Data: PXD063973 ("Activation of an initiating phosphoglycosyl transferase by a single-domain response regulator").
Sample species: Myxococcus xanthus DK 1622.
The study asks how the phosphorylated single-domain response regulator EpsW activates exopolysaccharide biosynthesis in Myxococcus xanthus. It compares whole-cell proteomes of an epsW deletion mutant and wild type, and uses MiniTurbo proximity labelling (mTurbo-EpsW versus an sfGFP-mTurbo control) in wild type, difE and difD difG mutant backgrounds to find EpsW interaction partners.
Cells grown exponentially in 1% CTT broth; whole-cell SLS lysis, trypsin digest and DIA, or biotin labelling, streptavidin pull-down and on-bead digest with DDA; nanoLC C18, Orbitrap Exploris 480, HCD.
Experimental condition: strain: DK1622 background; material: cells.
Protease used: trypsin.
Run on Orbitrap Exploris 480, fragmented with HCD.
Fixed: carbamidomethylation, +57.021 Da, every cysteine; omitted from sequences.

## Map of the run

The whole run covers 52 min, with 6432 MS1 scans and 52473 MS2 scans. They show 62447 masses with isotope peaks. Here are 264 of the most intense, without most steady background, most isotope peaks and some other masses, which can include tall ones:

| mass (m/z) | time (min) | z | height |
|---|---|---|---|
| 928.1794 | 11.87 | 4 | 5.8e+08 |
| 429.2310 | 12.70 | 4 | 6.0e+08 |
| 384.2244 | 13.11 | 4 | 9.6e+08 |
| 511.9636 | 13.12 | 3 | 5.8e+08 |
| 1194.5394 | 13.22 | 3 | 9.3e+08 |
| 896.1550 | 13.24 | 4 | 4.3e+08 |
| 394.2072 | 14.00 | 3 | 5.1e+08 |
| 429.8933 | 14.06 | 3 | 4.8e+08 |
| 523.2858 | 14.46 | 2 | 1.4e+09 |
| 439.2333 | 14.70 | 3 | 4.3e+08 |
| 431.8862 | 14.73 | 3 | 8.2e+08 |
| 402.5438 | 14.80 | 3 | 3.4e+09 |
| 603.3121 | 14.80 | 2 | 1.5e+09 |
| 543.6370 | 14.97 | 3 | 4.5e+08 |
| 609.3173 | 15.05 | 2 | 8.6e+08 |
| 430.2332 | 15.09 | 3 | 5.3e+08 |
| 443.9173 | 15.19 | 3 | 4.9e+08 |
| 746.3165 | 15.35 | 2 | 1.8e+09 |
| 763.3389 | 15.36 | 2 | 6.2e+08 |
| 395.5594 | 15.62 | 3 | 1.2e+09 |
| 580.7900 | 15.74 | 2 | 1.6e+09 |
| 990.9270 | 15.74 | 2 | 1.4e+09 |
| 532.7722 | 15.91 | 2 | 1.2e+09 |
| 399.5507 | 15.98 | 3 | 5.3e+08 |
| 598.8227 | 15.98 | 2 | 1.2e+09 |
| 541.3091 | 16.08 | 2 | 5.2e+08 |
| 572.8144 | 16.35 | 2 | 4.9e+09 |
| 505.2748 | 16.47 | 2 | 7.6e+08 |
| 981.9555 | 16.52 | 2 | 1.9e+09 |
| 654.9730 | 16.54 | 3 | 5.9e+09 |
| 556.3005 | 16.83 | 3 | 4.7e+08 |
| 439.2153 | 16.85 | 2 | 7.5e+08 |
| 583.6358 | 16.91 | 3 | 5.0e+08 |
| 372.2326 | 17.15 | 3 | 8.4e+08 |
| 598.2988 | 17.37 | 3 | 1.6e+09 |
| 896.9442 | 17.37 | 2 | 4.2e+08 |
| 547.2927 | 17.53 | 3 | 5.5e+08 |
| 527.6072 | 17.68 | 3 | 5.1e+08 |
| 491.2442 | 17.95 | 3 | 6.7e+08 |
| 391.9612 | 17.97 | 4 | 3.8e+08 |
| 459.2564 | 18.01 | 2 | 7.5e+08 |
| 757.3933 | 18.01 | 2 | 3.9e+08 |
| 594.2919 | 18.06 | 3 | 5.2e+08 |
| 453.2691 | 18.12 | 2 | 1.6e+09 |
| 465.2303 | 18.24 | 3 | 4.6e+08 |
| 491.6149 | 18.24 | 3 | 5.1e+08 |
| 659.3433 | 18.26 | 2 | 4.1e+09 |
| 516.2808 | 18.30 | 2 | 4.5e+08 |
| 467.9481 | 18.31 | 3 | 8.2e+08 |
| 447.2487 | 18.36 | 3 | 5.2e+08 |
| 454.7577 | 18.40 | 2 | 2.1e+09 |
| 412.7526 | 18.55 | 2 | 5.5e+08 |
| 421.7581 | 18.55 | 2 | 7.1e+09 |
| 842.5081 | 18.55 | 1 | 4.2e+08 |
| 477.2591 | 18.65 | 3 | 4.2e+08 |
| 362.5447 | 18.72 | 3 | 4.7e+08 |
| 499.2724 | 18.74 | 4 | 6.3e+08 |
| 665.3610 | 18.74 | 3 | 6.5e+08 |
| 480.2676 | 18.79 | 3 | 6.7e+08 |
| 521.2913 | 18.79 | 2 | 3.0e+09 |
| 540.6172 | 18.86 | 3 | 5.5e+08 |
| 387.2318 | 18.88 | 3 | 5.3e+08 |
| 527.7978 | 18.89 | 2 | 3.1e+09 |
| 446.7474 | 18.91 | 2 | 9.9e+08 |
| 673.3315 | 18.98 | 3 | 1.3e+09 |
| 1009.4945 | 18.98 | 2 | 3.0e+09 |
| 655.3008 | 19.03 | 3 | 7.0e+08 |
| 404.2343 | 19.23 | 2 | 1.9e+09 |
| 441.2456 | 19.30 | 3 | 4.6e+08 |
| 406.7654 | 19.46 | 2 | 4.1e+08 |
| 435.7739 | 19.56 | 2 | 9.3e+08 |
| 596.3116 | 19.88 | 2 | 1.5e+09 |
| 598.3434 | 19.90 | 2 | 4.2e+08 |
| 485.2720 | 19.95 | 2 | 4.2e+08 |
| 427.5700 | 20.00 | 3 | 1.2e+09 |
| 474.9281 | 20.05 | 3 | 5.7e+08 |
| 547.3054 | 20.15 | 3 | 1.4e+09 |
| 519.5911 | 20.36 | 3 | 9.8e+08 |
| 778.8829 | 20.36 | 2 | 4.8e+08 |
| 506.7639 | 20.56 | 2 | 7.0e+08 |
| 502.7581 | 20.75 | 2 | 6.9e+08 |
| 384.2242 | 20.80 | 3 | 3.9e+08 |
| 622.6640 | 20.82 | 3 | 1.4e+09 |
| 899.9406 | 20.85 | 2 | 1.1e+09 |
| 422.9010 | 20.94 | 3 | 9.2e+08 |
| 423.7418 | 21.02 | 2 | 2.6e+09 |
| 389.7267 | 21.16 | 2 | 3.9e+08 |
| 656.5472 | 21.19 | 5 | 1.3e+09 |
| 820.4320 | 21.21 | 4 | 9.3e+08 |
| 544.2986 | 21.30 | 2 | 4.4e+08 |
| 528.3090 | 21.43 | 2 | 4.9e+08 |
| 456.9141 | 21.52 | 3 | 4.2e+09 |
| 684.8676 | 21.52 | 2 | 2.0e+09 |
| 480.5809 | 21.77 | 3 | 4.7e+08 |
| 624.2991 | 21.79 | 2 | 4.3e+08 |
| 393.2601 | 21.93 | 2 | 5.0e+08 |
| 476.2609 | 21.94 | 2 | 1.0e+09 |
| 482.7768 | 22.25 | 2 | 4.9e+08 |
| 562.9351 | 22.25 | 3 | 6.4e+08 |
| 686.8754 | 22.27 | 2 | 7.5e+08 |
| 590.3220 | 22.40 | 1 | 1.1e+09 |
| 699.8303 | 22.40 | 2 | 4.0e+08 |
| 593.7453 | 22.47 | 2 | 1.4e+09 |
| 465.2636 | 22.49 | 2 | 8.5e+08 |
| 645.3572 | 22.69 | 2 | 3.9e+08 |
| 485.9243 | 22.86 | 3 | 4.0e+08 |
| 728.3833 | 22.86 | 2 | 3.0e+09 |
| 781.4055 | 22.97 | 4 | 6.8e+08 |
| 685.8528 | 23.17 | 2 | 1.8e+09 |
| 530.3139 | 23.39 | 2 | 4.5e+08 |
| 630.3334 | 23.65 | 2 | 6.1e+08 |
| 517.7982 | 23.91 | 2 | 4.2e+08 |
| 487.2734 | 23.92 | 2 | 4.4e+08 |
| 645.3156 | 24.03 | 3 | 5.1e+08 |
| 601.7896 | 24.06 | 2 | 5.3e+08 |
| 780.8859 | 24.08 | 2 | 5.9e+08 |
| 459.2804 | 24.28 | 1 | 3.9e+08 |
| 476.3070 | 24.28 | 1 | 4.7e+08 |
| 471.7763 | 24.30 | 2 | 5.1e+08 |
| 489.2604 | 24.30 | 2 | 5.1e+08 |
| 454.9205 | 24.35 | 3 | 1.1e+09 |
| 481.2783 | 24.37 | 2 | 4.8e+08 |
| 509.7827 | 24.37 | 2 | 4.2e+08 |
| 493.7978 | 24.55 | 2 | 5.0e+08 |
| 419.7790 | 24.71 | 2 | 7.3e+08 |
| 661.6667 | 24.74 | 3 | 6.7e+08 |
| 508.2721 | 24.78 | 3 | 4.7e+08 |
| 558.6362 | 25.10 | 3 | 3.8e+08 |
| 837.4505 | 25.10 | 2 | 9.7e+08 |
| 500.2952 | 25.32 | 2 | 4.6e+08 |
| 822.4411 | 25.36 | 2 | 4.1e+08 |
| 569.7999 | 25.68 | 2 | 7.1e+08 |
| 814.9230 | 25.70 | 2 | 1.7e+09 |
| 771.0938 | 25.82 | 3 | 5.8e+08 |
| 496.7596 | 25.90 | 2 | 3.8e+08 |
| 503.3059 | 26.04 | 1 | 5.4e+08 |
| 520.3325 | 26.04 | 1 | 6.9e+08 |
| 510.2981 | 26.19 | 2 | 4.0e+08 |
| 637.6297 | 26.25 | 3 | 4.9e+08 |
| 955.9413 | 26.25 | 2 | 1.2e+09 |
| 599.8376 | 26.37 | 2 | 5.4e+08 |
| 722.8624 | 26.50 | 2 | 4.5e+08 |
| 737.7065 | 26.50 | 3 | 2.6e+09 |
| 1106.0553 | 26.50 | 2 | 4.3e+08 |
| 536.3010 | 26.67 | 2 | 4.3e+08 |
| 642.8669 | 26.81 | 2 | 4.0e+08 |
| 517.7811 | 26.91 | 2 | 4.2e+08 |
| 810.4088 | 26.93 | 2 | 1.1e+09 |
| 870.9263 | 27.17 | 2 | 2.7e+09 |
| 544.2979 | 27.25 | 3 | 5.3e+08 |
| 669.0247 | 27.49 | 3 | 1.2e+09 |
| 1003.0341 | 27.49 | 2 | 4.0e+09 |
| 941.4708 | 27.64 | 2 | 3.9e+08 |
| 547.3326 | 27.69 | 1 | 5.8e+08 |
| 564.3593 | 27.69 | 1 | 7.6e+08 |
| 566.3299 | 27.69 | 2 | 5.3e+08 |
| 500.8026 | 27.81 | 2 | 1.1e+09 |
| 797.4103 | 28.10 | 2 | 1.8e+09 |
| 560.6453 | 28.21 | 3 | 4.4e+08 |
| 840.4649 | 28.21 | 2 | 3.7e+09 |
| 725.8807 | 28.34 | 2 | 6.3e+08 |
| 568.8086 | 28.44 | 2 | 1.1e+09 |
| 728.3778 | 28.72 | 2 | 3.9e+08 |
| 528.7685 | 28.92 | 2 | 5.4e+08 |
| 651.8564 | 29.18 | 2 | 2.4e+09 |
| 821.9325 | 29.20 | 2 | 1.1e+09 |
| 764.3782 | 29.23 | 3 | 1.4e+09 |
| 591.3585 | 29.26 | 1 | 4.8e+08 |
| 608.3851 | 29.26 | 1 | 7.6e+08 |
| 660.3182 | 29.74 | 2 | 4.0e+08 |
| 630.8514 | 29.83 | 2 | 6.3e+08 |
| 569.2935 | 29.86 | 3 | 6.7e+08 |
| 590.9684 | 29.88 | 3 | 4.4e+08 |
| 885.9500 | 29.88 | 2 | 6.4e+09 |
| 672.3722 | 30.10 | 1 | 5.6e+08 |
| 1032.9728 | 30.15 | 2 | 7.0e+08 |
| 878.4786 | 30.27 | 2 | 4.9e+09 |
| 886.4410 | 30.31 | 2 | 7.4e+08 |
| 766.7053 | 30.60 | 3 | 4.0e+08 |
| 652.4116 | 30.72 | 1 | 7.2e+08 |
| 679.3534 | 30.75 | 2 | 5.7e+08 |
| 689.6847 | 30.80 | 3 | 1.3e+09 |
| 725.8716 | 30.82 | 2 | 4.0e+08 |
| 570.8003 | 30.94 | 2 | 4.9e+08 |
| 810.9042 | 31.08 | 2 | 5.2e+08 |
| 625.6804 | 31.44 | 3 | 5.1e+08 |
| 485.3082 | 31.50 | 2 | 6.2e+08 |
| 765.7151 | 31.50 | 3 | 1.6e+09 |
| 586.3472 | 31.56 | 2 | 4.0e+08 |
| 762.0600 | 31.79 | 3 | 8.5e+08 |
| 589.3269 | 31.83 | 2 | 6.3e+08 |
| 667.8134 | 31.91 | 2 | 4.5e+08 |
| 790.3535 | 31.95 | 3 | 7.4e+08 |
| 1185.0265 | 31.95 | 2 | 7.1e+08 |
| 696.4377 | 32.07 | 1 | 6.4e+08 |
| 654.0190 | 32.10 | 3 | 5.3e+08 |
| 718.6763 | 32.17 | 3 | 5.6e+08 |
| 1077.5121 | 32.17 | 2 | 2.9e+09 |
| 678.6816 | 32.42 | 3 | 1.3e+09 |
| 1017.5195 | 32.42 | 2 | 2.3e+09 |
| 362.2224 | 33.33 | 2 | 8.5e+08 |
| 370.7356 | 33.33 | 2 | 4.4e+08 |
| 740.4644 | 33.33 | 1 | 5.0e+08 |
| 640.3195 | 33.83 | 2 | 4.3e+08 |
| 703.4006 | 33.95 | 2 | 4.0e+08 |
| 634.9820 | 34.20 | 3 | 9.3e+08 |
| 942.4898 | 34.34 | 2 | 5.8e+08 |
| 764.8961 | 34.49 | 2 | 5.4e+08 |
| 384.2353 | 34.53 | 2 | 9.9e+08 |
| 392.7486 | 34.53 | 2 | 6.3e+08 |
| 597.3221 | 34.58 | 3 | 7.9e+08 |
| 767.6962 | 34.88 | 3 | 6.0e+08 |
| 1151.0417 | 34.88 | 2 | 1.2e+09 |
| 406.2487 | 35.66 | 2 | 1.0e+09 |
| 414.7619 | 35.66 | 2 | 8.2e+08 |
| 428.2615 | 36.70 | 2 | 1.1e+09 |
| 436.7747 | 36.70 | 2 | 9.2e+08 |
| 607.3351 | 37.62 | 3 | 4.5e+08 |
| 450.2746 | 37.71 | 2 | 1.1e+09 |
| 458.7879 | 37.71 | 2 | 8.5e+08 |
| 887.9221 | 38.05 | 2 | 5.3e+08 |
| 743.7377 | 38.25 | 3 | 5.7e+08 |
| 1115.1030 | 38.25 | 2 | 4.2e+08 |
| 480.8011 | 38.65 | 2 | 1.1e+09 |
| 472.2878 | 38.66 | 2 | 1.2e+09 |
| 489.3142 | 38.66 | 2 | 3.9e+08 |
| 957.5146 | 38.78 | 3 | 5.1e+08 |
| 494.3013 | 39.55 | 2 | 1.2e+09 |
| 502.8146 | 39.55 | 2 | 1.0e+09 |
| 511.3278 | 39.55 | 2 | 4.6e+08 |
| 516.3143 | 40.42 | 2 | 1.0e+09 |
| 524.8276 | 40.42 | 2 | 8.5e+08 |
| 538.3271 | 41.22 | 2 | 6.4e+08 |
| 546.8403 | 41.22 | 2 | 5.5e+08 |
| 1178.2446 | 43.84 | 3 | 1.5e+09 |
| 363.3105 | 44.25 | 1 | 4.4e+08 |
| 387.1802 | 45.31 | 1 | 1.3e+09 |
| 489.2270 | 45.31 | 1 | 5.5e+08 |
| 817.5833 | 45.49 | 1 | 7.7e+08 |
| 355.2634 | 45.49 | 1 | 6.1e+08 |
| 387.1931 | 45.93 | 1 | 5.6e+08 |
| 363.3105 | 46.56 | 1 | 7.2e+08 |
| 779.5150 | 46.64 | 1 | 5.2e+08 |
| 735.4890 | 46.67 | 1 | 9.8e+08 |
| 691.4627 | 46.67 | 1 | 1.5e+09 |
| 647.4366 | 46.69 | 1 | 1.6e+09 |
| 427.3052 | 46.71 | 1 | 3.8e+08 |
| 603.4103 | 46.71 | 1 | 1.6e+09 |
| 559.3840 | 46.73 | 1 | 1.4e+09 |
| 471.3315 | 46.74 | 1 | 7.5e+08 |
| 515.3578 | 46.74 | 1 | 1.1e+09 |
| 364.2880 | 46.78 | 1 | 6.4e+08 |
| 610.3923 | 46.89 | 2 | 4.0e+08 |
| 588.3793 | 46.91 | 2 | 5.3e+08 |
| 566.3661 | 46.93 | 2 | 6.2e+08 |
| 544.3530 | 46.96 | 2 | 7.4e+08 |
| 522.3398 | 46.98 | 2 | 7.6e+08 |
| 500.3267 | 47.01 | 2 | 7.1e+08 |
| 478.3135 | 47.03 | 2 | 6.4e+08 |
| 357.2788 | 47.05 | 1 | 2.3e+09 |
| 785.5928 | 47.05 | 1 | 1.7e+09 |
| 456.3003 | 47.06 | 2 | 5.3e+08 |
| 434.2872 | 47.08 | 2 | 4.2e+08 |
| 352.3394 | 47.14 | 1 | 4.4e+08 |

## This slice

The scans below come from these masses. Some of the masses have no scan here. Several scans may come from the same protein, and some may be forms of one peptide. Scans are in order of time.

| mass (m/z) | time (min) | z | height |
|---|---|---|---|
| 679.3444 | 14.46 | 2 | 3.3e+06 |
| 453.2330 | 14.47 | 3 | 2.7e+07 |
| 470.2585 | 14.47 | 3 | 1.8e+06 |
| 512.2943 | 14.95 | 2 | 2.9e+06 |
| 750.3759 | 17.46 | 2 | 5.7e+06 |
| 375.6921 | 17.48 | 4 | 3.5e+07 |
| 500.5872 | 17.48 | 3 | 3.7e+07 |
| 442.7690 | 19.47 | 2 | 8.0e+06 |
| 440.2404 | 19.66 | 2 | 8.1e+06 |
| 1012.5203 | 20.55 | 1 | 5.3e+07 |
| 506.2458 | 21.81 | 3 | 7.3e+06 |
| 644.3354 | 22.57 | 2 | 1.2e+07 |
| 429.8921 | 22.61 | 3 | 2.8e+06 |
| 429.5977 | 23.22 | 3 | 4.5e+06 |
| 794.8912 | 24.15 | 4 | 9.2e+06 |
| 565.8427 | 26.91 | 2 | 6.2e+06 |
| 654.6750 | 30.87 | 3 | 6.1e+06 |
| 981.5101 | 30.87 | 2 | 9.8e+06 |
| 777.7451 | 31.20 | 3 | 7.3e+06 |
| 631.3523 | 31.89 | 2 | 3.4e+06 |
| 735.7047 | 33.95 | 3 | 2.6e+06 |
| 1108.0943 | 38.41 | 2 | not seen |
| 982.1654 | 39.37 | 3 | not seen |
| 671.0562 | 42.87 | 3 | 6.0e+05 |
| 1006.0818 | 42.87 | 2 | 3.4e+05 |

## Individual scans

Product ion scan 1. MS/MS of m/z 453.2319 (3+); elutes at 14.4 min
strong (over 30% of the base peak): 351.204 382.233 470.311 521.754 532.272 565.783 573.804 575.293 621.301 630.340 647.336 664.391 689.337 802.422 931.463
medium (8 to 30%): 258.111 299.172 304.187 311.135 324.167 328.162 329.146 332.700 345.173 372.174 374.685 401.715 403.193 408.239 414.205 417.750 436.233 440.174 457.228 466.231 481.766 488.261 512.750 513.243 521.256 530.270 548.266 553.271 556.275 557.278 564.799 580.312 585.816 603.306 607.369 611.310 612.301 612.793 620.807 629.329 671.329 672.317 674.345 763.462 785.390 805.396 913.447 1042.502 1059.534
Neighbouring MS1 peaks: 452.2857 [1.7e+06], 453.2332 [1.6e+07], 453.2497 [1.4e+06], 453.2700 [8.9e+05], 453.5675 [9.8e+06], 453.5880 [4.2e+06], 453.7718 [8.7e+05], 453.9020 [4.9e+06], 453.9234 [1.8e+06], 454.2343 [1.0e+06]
Ranked matches: {"VQAQELNSHFGK": "confident, 99%"}
What each peak is:
int(QE) 258.111
b3 299.172
int(AQE-18) 311.135
int(QAQ) 328.162
int(AQE) 329.146
y6^2 345.173
y3 351.204
y7^2 401.715
y8-18^2 457.228
y8^2 466.231
y4 488.261
y9-18^2 521.256
y9-17^2 521.754
y9^2 530.270
b5 556.275
y5-18 557.278
y10^2 565.783
y5 575.293
y11-18^2 620.807
y11-17^2 621.301
y6-18 671.329
y6-17 672.317
y6 689.337
y7-17 785.390
y7 802.422
y8-18 913.447
y8 931.463
y9-17 1042.502
y9 1059.534

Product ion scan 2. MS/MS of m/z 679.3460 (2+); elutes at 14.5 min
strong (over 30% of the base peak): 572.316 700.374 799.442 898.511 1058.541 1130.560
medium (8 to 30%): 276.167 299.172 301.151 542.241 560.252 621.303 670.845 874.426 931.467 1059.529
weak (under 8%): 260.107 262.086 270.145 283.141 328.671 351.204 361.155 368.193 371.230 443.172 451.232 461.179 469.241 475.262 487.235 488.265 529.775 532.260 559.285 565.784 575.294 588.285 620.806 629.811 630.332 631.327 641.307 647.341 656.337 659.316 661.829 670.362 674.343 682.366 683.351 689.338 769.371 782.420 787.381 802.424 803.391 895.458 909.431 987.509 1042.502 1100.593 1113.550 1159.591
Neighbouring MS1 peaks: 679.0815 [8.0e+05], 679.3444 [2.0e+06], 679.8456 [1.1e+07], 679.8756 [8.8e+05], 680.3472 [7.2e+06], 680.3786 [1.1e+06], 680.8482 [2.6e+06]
Same neutral mass as scan 1, in a different charge state and at about the same time. The peaks in common include scan 1's y3, y4, y5, y6, y7, y8, y9 and y10^2.
Ranked matches: {"VQAQELNSHFGK": "confident, 99%"}
What each peak is:
b3 299.172
y3 351.204
y4 488.265
y10^2 565.784
y5 575.294
y11-18^2 620.806
y11-17^2 621.303
y11^2 629.811
p-17^2 670.845
y6 689.338
y7 802.424
y8 931.467
y9-17 1042.502
y9 1059.529
y10-17 1113.550
y10 1130.560
Probable second peptide in the scan: AGATCVVQPGGSVR (2+, m/z 679.85): b4 301.151, y5 475.262, b6 560.252, y6 572.316, b7 659.316, y7 700.374, b8 787.381, y8 799.442, y9 898.511, y10 1058.541, y11 1159.591

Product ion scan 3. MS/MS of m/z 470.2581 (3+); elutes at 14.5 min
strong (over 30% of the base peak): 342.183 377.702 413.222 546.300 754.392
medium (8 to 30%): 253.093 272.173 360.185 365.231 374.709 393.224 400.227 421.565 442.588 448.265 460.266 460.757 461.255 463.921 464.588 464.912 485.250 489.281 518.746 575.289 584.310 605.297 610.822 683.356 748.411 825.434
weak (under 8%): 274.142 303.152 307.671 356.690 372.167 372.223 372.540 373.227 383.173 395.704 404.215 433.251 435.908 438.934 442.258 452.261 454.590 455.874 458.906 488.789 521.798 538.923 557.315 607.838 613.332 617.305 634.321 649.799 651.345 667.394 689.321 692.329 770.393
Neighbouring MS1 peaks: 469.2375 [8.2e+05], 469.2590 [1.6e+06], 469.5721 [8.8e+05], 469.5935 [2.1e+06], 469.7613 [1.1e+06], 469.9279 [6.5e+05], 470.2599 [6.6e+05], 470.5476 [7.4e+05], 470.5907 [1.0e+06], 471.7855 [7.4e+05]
Ranked matches: {"NDRVVGEEHLLK": "probable, 90%"}
What each peak is:
y7-18^2 404.215
y7^2 413.222
p-17^3 464.588
b4 485.250
b9^2 518.746
b10^2 575.289
b5 584.310
b7 770.393
y7 825.434

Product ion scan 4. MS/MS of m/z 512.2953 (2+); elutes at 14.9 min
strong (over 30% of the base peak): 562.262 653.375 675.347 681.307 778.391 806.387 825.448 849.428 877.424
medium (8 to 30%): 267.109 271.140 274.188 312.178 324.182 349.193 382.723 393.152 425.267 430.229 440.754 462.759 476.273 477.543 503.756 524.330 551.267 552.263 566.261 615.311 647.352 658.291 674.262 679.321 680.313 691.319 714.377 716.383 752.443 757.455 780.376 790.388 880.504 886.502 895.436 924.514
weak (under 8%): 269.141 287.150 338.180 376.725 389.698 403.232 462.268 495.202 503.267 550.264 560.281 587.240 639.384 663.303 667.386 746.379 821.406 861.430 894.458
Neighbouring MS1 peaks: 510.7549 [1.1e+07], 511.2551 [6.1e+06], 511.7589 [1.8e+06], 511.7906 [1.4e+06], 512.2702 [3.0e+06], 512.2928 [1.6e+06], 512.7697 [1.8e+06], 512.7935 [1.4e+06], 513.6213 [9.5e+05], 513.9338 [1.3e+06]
Ranked matches: {"AAGAVEVHLR isolated at M+1": "likely, 80%", "anything else": "unlikely, 20%"}
What each peak is:
b4 271.140
y6^2 376.725
y3 425.267
y8^2 440.754
y9^2 476.273
y4 524.330
y5 653.375
y6 752.443
y8 880.504
Probable second peptide in the scan: FREELMAK (2+, m/z 512.27): y3 349.193, b4 562.262, b5 675.347, b6 806.387, b7 877.424

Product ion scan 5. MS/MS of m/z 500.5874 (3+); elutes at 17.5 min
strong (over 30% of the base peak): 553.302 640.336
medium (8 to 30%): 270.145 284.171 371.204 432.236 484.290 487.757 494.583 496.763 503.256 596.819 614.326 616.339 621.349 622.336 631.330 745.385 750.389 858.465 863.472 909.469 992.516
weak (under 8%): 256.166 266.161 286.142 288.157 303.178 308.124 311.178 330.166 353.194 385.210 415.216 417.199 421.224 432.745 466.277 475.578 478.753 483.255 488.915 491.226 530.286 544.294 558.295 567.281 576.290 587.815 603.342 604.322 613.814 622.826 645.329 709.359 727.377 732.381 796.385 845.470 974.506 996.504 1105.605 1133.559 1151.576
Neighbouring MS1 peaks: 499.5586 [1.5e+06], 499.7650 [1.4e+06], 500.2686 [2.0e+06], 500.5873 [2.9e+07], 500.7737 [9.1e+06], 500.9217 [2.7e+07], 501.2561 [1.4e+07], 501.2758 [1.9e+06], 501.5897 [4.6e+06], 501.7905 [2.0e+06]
Ranked matches: {"GYSSLELEHLSHK": "confident, 99%"}
What each peak is:
y2-18 266.161
int(SSL-18) 270.145
y2 284.171
int(SSL) 288.157
b3 308.124
y5^2 311.178
int(SLE) 330.166
y3-18 353.194
y3 371.204
int(SSLE) 417.199
y7^2 432.236
y4-18 466.277
y4 484.290
y8-18^2 487.757
p-18^3 494.583
y8^2 496.763
y9-18^2 544.294
y9^2 553.302
y10-18^2 587.815
y10^2 596.819
y5-18 603.342
y5-17 604.322
y5 621.349
y11-18^2 631.330
y11^2 640.336
y6-18 732.381
y6 750.389
y7-18 845.470
y7 863.472
y8-18 974.506
y8 992.516
y9 1105.605

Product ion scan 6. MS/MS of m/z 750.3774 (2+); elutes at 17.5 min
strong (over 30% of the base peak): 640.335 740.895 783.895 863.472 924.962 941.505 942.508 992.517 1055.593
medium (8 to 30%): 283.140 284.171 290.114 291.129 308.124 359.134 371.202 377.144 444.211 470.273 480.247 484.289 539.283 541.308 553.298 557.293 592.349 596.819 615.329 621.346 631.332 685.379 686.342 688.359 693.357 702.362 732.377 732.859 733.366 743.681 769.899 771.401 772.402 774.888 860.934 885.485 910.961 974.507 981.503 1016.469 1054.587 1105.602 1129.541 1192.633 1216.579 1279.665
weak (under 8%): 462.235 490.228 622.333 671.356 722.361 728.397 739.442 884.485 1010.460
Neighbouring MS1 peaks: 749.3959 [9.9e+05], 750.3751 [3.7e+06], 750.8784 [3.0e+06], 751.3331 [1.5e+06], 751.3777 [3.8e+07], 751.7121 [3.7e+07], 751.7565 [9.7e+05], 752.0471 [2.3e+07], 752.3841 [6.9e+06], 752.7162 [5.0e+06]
The same neutral mass as scan 5, in a different charge state and at about the same time. The peaks in common include scan 5's y4, y5, y7, y8, y9, y9^2, y10^2 and y11^2.
Ranked matches: {"GYSSLELEHLSHK": "confident, 99%"}
What each peak is:
y2 284.171
b3-18 290.114
b3 308.124
y3 371.202
b4-18 377.144
y4 484.289
b5-18 490.228
y9^2 553.298
y10^2 596.819
y5 621.346
y11-18^2 631.332
y11^2 640.335
y6-18 732.377
y6-17 733.366
y7 863.472
y8-18 974.507
y8 992.517
b9 1016.469
y9 1105.602
b10 1129.541
y10 1192.633
b11 1216.579
y11 1279.665

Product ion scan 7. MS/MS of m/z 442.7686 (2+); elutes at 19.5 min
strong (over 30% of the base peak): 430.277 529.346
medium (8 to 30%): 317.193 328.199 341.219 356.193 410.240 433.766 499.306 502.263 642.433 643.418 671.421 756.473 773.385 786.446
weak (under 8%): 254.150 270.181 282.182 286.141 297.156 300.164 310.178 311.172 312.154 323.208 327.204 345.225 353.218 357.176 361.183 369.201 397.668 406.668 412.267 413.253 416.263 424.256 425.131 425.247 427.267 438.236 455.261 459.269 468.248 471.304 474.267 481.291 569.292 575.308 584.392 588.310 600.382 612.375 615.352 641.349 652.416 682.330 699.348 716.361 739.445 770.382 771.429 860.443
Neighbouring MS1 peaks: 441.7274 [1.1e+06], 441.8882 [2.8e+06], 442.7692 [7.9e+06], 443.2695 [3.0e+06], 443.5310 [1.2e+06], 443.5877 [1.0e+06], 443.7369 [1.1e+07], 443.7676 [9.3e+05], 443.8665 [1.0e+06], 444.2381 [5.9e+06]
Ranked matches: {"GANLVLAAR": "confident, 99%"}
What each peak is:
y3-17 300.164
y3 317.193
int(NLV) 327.204
a4 328.199
b4 356.193
y4-18 412.267
y4-17 413.253
a5 427.267
y4 430.277
p-18^2 433.766
b5-17 438.236
b5 455.261
y5 529.346
y6 642.433
y7-17 739.445
y7 756.473
Probable second peptide in the scan: VDAALAGIR (2+, m/z 443.26): b3 286.141, y3 345.225, b4 357.176, y4 416.263, y6 600.382, y7 671.421, y8 786.446

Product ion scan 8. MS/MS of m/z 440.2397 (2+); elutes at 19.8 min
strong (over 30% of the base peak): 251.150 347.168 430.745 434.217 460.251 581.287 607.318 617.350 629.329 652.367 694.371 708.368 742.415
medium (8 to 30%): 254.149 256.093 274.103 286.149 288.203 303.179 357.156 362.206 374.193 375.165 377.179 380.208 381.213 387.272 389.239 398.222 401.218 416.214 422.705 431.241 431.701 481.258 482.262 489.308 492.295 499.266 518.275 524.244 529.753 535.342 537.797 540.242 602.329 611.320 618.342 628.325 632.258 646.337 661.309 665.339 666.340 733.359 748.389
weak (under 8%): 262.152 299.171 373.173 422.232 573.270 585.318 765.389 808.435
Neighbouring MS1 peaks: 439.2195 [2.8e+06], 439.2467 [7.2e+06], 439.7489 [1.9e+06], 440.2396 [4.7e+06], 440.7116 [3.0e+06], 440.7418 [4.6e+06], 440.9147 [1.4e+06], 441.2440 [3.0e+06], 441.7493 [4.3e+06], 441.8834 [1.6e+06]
Ranked matches: {"HLFTFSK": "confident, 99%"}
What each peak is:
b2 251.150
int(LFT) 362.206
b3-18 380.208
y3 381.213
b3 398.222
b4-18 481.258
y4 482.262
b4 499.266
y5-18 611.320
a5 618.342
b5-18 628.325
y5 629.329
b5 646.337
y6 742.415

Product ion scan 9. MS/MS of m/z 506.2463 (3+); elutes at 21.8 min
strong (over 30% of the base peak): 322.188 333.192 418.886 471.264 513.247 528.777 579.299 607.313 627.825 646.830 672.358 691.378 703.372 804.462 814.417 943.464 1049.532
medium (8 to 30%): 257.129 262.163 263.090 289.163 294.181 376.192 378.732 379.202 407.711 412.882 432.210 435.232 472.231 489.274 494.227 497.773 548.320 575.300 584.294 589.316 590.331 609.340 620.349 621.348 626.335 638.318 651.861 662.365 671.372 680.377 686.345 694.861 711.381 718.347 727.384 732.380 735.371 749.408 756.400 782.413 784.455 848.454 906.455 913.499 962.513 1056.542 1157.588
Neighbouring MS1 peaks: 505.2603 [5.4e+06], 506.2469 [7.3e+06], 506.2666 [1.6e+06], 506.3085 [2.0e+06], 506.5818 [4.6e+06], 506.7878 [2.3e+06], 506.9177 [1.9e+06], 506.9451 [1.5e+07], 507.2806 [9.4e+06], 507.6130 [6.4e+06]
Ranked matches: {"MMPTLESTLHSGGR": "confident, 99%"}
What each peak is:
y5^2 257.129
b2 263.090
y3 289.163
y4 376.192
y8^2 407.711
y12^3 418.886
y9^2 472.231
y5 513.247
y10^2 528.777
y11^2 579.299
y6 626.335
y12^2 627.825
y7 727.384
y8 814.417
y9 943.464
y10 1056.542
y11 1157.588
Probable second peptide in the scan: LLDKSNLQLDMTK (3+, m/z 506.95): y3 379.202, y4 494.227, y5 607.313, b6 671.372, y6 735.371, b7 784.455, y7 848.454, y9 1049.532

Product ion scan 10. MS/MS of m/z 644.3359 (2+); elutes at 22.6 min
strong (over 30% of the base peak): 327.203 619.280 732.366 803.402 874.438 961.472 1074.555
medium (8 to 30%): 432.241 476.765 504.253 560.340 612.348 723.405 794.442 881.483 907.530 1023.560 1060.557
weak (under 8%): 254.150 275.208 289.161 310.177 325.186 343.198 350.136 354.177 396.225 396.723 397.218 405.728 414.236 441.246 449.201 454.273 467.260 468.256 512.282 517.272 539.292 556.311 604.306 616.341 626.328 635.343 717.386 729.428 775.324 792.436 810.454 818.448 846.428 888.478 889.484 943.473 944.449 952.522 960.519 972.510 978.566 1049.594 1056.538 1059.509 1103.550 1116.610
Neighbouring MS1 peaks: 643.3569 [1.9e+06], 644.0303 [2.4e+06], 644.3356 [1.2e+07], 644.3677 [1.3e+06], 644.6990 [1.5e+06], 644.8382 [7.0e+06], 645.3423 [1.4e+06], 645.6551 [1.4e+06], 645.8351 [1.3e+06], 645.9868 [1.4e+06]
Ranked matches: {"NVLSAALDSQNR": "confident, 99%"}
What each peak is:
y2 289.161
b3-17 310.177
b3 327.203
int(LSAA) 343.198
b4-18 396.225
b4 414.236
b5-18 467.260
y4 504.253
b6 556.311
y5 619.280
y6 732.366
y7 803.402
y8 874.438
y9-17 944.449
y9 961.472
y10-18 1056.538
y10 1074.555
Probable second peptide in the scan: RIVNEPTAAALAYGLDKK (3+, m/z 644.03): y2 275.208, y5 560.340, b5 612.348, y6 723.405, y7 794.442, b8 881.483, y8 907.530, b9 952.522, y9 978.566, b10 1023.560, y10 1049.594

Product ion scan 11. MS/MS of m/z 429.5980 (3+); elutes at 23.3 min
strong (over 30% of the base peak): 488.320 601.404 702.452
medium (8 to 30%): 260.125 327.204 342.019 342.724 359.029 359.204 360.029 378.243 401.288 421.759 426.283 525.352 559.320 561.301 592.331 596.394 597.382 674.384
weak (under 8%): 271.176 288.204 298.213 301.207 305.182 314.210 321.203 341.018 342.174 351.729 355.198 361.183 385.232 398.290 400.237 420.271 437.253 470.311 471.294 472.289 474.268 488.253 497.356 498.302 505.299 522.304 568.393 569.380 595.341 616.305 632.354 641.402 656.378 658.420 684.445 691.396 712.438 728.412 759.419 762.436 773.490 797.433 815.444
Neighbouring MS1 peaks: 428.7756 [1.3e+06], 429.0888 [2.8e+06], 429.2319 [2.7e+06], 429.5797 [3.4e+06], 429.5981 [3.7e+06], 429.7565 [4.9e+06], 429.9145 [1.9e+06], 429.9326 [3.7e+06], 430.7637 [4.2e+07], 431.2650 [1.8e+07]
Ranked matches: {"RGLVVAVSSLTGK": "probable, 90%"}
What each peak is:
y3 305.182
a4 398.290
b4 426.283
a5 497.356
y5 505.299
b5 525.352
a6 568.393
y6 592.331
b6 596.394
y7 691.396
y8 762.436

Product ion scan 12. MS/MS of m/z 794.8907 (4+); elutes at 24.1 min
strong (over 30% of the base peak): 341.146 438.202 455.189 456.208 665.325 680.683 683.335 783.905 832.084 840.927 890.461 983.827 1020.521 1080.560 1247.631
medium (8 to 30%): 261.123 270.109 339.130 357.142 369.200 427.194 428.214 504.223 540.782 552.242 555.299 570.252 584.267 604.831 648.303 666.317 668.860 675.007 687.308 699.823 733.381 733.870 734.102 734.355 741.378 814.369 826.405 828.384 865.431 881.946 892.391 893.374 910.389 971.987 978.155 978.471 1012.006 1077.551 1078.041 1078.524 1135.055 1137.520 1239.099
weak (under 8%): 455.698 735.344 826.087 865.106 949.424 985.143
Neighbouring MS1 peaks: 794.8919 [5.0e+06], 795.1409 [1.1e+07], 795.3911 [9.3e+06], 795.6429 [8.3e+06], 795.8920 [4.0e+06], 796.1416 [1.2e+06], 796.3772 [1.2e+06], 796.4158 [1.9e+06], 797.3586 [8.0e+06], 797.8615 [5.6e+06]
Ranked matches: {"INPDGSVPQDNPYVNTEGAKPEIWSVGHR": "confident, 99%"}
What each peak is:
int(PY) 261.123
int(PDG) 270.109
int(PQD) 341.146
int(PDGS) 357.142
y3 369.200
int(PQDN) 455.189
int(PDGSV) 456.208
y9^2 540.782
int(PQDNP) 552.242
y5 555.299
b6 584.267
y10^2 604.831
b7-18 665.325
y12^2 668.860
y18^3 680.683
b7 683.335
y13^2 733.381
y6 741.378
y14^2 783.905
y22^3 832.084
y15^2 840.927
y23^3 865.106
y16-17^2 881.946
y16^2 890.461
y17^2 971.987
y18-17^2 1012.006
y18^2 1020.521
y19^2 1077.551
y9 1080.560
y20^2 1135.055
b11 1137.520
y22-17^2 1239.099

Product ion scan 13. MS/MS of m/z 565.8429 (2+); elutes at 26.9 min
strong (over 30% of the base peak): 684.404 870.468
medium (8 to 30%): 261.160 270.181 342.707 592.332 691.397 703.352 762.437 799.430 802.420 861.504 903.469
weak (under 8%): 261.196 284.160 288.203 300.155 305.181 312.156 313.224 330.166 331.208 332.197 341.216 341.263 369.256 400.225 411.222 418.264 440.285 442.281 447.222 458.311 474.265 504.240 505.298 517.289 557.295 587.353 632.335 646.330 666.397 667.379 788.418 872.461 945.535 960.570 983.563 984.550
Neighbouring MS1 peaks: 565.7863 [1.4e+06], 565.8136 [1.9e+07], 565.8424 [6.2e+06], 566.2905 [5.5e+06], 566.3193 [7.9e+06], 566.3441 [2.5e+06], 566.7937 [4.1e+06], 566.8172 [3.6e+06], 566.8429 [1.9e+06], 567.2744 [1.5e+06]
Compared with scan 11, this peptide measures about 156.10 Da lighter. Shared peaks include scan 11's y3, y5, y6, y7 and y8. Shifted by that mass: scan 11's b4 to 270.181 (b3 here), b6 to 440.285 (b5 here).
Ranked matches: {"GLVVAVSSLTGK": "confident, 99%"}
What each peak is:
b3 270.181
y3 305.181
y4 418.264
b5 440.285
y5 505.298
y6 592.332
y7 691.397
y8 762.437
y9 861.504
y10 960.570

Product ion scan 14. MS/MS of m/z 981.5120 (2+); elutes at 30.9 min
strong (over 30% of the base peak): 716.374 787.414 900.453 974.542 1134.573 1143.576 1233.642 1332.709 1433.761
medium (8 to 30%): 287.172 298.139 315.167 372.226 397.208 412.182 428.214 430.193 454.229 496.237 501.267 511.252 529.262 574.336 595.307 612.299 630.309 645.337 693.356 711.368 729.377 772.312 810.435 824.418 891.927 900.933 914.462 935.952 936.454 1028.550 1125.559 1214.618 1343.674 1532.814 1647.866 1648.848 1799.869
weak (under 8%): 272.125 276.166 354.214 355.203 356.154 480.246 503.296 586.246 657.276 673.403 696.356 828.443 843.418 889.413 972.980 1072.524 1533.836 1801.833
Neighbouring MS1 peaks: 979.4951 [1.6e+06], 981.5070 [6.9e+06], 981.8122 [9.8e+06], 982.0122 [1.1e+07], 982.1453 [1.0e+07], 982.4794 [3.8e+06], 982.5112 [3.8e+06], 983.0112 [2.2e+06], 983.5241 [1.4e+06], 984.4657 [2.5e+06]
Ranked matches: {"GTGVDVTVVCPGFVATNIR": "confident, 99%"}
What each peak is:
int(GVD) 272.125
a4 287.172
b4 315.167
b5-18 412.182
b5 430.193
a6 501.267
y4 503.296
b6-18 511.252
b6 529.262
y5 574.336
b7-18 612.299
b7 630.309
y6 673.403
b8-18 711.368
b8 729.377
b9-18 810.435
y15^2 824.418
b9 828.443
y9 974.542
y10 1134.573
y11 1233.642
y12 1332.709
y13 1433.761
y14 1532.814
y15 1647.866
Probable second peptide in the scan: TQPTPAEVTFAPSGNTEADQLAACLQPK (3+, m/z 981.47): y3 372.226, b4 428.214, y5 645.337, y6 716.374, y7 787.414, y9 1028.550, b11 1143.576, y11 1214.618, y17 1799.869

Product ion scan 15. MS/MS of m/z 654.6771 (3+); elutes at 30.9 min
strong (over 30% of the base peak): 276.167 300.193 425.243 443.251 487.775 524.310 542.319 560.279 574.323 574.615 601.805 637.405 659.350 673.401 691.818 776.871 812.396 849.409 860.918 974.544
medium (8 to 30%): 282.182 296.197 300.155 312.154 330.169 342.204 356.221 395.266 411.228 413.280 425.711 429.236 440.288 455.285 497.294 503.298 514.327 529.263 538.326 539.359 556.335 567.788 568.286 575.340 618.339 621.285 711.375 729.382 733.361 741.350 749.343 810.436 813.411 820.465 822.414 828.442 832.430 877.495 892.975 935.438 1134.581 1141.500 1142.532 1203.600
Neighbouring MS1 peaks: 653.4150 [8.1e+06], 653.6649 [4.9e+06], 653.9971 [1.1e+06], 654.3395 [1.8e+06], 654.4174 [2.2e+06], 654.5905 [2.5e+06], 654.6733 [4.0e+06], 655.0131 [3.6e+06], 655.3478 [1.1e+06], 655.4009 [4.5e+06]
The same neutral mass as scan 14, in a different charge state and at about the same time. Shared peaks include that scan's b6, b8, b9, y4, y5, y6, y9 and y10.
Ranked matches: {"GTGVDVTVVCPGFVATNIR": "confident, 99%"}
What each peak is:
int(VTV-18) 282.182
int(VTV) 300.193
y9^2 487.775
y4 503.298
b6 529.263
y10^2 567.788
y10^2+i 568.286
y5 574.323
y6 673.401
b8-18 711.375
b8 729.382
b9-18 810.436
y7 820.465
b9 828.442
y8 877.495
y9 974.544
y10 1134.581
b12 1142.532
Probable second peptide in the scan: NAHSATTWSGQYVGGAEAR (3+, m/z 654.97): y6 560.279, y7 659.350, y8 822.414, b11 1141.500

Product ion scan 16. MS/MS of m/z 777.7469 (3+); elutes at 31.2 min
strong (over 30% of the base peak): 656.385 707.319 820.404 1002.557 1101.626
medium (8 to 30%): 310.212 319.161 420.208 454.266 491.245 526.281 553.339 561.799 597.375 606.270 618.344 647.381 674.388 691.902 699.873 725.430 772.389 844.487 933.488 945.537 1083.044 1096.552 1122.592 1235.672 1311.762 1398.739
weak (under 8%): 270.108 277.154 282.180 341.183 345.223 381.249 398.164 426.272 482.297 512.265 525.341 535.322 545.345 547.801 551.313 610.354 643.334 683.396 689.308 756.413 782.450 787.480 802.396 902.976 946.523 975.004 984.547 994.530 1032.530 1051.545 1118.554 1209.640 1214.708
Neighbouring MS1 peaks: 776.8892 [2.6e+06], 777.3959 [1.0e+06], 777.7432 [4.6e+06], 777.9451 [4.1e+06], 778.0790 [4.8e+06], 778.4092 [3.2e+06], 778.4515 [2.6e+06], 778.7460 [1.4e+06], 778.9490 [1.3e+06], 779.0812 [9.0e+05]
Ranked matches: {"IREVVQGPDGALYLLTDATN(+0.98)GK": "probable, 95%"}
What each peak is:
int(GPD) 270.108
y3 319.161
int(QGPD) 398.164
y4 420.208
y5 491.245
b10^2 526.281
b11^2 561.799
b5 597.375
y6 606.270
b12^2 618.344
y7-18 689.308
b13^2 699.873
y7 707.319
b6 725.430
b14^2 756.413
b7 782.450
y8-18 802.396
y8 820.404
y9 933.488
b9 994.530
b10 1051.545
y10 1096.552
b11 1122.592
y11 1209.640
b12 1235.672
b13 1398.739

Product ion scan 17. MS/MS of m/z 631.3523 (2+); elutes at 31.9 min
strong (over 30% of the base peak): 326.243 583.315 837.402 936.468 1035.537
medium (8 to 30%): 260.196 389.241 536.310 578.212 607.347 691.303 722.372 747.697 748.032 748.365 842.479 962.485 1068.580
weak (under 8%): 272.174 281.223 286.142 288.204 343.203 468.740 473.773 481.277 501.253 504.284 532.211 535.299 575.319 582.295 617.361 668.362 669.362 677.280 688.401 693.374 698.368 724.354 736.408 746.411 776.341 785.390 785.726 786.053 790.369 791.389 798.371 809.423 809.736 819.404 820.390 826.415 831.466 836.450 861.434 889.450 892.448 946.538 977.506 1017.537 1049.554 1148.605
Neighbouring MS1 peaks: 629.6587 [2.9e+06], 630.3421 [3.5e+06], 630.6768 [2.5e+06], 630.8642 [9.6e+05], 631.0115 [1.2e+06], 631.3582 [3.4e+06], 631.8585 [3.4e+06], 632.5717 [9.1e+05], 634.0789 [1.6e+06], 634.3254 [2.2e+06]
Ranked matches: unidentified
A peptide near this m/z would explain some peaks: LLVVNDAFELK (2+, m/z 630.86): y2 260.196, b3 326.243, y3 389.241, y4 536.310, y5 607.347, y6 722.372

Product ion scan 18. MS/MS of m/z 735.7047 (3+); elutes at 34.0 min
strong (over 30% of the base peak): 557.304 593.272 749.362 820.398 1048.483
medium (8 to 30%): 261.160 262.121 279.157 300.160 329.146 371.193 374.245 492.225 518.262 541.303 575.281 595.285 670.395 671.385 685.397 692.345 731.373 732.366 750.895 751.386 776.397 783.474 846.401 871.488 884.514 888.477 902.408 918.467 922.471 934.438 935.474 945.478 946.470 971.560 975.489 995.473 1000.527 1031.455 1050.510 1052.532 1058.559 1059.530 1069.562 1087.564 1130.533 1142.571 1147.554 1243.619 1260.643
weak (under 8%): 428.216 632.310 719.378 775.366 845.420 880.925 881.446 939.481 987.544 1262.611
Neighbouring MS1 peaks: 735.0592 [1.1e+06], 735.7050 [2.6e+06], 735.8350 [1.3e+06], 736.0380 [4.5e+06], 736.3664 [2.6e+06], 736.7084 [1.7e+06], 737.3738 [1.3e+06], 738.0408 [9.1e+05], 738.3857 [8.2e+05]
Ranked matches: {"AVEAFGGVDVLVNNAGVTMDAR": "confident, 99%"}
What each peak is:
int(FGG) 262.121
b3 300.160
int(GGVD) 329.146
b4 371.193
y4 492.225
b5 518.262
b6 575.281
y5 593.272
b7 632.310
y6 692.345
b8 731.373
y7 749.362
y8 820.398
b9 846.401
y9 934.438
b10 945.478
y10-17 1031.455
y10 1048.483
b11 1058.559
y11-17 1130.533
y11 1147.554
y12-17 1243.619
y12 1260.643
Probable second peptide in the scan: KTGVSVEGIESFSTLIPEGVR (3+, m/z 735.73): y5 557.304, y7 783.474, b9 871.488, y9 971.560, b10 1000.527, b11 1087.564

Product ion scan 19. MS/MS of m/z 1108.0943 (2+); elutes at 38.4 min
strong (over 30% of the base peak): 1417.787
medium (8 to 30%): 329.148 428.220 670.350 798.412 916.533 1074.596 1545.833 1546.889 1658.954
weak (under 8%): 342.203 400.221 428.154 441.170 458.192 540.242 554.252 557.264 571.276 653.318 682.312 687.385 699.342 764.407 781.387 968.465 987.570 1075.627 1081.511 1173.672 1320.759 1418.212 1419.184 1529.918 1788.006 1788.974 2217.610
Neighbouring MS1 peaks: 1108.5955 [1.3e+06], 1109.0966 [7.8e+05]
Ranked matches: {"VDNVELQPFVSAPSMSIIIR": "confident, 99%"}
What each peak is:
b3 329.148
int(VEL) 342.203
a4 400.221
b4 428.220
int(DNVE) 458.192
b5-17 540.242
b5 557.264
b6-17 653.318
b6 670.350
y14-18^2 764.407
b7-17 781.387
b7 798.412
y8 916.533
y9 987.570
y10 1074.596
y11 1173.672
y12 1320.759
y13 1417.787
y14 1545.833
y15 1658.954
y16 1788.006

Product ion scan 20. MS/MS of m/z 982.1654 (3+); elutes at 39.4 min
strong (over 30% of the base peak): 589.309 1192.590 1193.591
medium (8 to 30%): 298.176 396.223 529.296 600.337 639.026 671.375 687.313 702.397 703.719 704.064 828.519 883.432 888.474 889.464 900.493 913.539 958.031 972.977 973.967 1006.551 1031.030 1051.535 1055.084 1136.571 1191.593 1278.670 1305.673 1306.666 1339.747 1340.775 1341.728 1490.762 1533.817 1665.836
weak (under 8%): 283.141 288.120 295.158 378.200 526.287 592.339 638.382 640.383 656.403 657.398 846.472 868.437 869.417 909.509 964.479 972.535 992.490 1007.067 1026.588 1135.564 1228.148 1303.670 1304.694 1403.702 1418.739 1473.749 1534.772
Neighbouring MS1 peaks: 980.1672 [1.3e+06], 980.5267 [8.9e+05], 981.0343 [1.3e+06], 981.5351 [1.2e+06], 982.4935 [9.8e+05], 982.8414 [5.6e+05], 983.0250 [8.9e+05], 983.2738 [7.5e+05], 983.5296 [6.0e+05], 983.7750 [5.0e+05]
Ranked matches: {"GLADCAVPVPQGLPTDTSLYWIPPYGR isolated at M+1": "probable, 90%"}
What each peak is:
int(PQG) 283.141
y5^2 295.158
int(PQGL) 396.223
y5 589.309
b7 687.313
y6 702.397
b9 883.432
y7 888.474
y18^2 1031.030
y8 1051.535
b13 1278.670
y14 1665.836

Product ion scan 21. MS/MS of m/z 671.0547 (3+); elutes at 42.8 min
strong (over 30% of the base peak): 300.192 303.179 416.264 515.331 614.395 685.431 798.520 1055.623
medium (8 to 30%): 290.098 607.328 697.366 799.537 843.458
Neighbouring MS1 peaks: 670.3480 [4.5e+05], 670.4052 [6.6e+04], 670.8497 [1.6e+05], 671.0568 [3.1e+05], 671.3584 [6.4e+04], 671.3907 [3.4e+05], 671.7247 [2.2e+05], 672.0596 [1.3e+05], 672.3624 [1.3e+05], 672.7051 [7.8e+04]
Ranked matches: {"TVVVTGASAGIGEALAVVLAGR": "probable, 90%"}
What each peak is:
b3 300.192
y3 303.179
y4 416.264
y5 515.331
y6 614.395
y7 685.431
y8 798.520
b10 843.458
y11 1055.623

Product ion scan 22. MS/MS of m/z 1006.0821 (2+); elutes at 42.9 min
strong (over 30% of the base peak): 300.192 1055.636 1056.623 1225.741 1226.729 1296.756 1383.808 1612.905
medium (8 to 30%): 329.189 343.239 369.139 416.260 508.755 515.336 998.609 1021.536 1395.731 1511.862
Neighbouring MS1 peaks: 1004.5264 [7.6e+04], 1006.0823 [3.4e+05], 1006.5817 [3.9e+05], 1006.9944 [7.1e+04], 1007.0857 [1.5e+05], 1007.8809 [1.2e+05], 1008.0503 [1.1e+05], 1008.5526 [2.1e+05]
Same neutral mass as scan 21, at another charge and at about the same time. The peaks in common include that scan's b3, y4, y5 and y11.
Ranked matches: {"TVVVTGASAGIGEALAVVLAGR": "probable, 90%"}
What each peak is:
b3 300.192
y4 416.260
y5 515.336
y10 998.609
y11 1055.636
y13 1225.741
y14 1296.756
y15 1383.808
y17 1511.862
y18 1612.905

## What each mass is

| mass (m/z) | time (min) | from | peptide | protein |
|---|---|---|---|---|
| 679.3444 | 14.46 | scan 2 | VQAQELNSHFGK | Lipoprotein (Q1DAB2) |
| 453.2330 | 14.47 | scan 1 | VQAQELNSHFGK | Lipoprotein (Q1DAB2) |
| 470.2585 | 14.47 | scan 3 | NDRVVGEEHLLK | Lipoprotein (Q1DAB2) |
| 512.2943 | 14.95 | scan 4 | AAGAVEVHLR isolated at M+1 (uncertain) | - |
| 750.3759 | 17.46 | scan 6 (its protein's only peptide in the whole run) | GYSSLELEHLSHK | Membrane protein (Q1CZF5) (rests on one peptide) |
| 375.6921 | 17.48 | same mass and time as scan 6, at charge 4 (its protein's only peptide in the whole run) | GYSSLELEHLSHK | Membrane protein (Q1CZF5) (rests on one peptide) |
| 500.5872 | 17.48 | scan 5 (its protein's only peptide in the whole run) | GYSSLELEHLSHK | Membrane protein (Q1CZF5) (rests on one peptide) |
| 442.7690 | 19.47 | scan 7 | GANLVLAAR | Oxidoreductase, short chain dehydrogenase/reductase family (Q1DE43) |
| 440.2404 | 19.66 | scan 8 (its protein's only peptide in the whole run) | HLFTFSK | rpmI (rests on one peptide) |
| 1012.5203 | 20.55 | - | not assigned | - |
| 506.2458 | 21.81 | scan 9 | MMPTLESTLHSGGR | Lipoprotein (Q1DAB2) |
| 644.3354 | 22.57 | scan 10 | NVLSAALDSQNR | Lipoprotein (Q1DAB2) |
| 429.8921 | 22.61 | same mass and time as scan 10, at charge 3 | NVLSAALDSQNR | Lipoprotein (Q1DAB2) |
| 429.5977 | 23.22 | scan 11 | RGLVVAVSSLTGK | Oxidoreductase, short chain dehydrogenase/reductase family (Q1DE43) |
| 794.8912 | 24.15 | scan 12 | INPDGSVPQDNPYVNTEGAKPEIWSVGHR | Lipoprotein (Q1DAB2) |
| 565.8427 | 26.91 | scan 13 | GLVVAVSSLTGK | Oxidoreductase, short chain dehydrogenase/reductase family (Q1DE43) |
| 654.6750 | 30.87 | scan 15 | GTGVDVTVVCPGFVATNIR | Oxidoreductase, short chain dehydrogenase/reductase family (Q1DE43) |
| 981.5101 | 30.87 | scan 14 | GTGVDVTVVCPGFVATNIR | Oxidoreductase, short chain dehydrogenase/reductase family (Q1DE43) |
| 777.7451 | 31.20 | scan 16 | IREVVQGPDGALYLLTDATN(+0.98)GK | Lipoprotein (Q1DAB2) |
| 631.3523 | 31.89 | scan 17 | not assigned | - |
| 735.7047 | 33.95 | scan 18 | AVEAFGGVDVLVNNAGVTMDAR | Oxidoreductase, short chain dehydrogenase/reductase family (Q1DE43) |
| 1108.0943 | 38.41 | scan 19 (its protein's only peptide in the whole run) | VDNVELQPFVSAPSMSIIIR | Lipoprotein (Q1DCX1) (rests on one peptide) |
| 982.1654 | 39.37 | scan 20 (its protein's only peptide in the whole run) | GLADCAVPVPQGLPTDTSLYWIPPYGR isolated at M+1 | Lipoprotein (Q1DA32) (rests on one peptide) |
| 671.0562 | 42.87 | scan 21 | TVVVTGASAGIGEALAVVLAGR | Oxidoreductase, short chain dehydrogenase/reductase family (Q1DE43) |
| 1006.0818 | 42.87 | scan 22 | TVVVTGASAGIGEALAVVLAGR | Oxidoreductase, short chain dehydrogenase/reductase family (Q1DE43) |

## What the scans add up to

- Scans 1, 2, 3, 9, 10, 12 and 16: 6 peptides of Lipoprotein (MXAN_2188, Q1DAB2). These scans cover residues 270-283, 306-317, 321-361, 457-468 and 474-495 of its 502 residues.
- Scans 7, 11, 13, 14, 15, 18, 21 and 22: 6 peptides of Oxidoreductase, short chain dehydrogenase/reductase family (MXAN_0817, Q1DE43). These scans cover residues 8-38, 77-98, 134-146 and 175-193 of its 269 residues.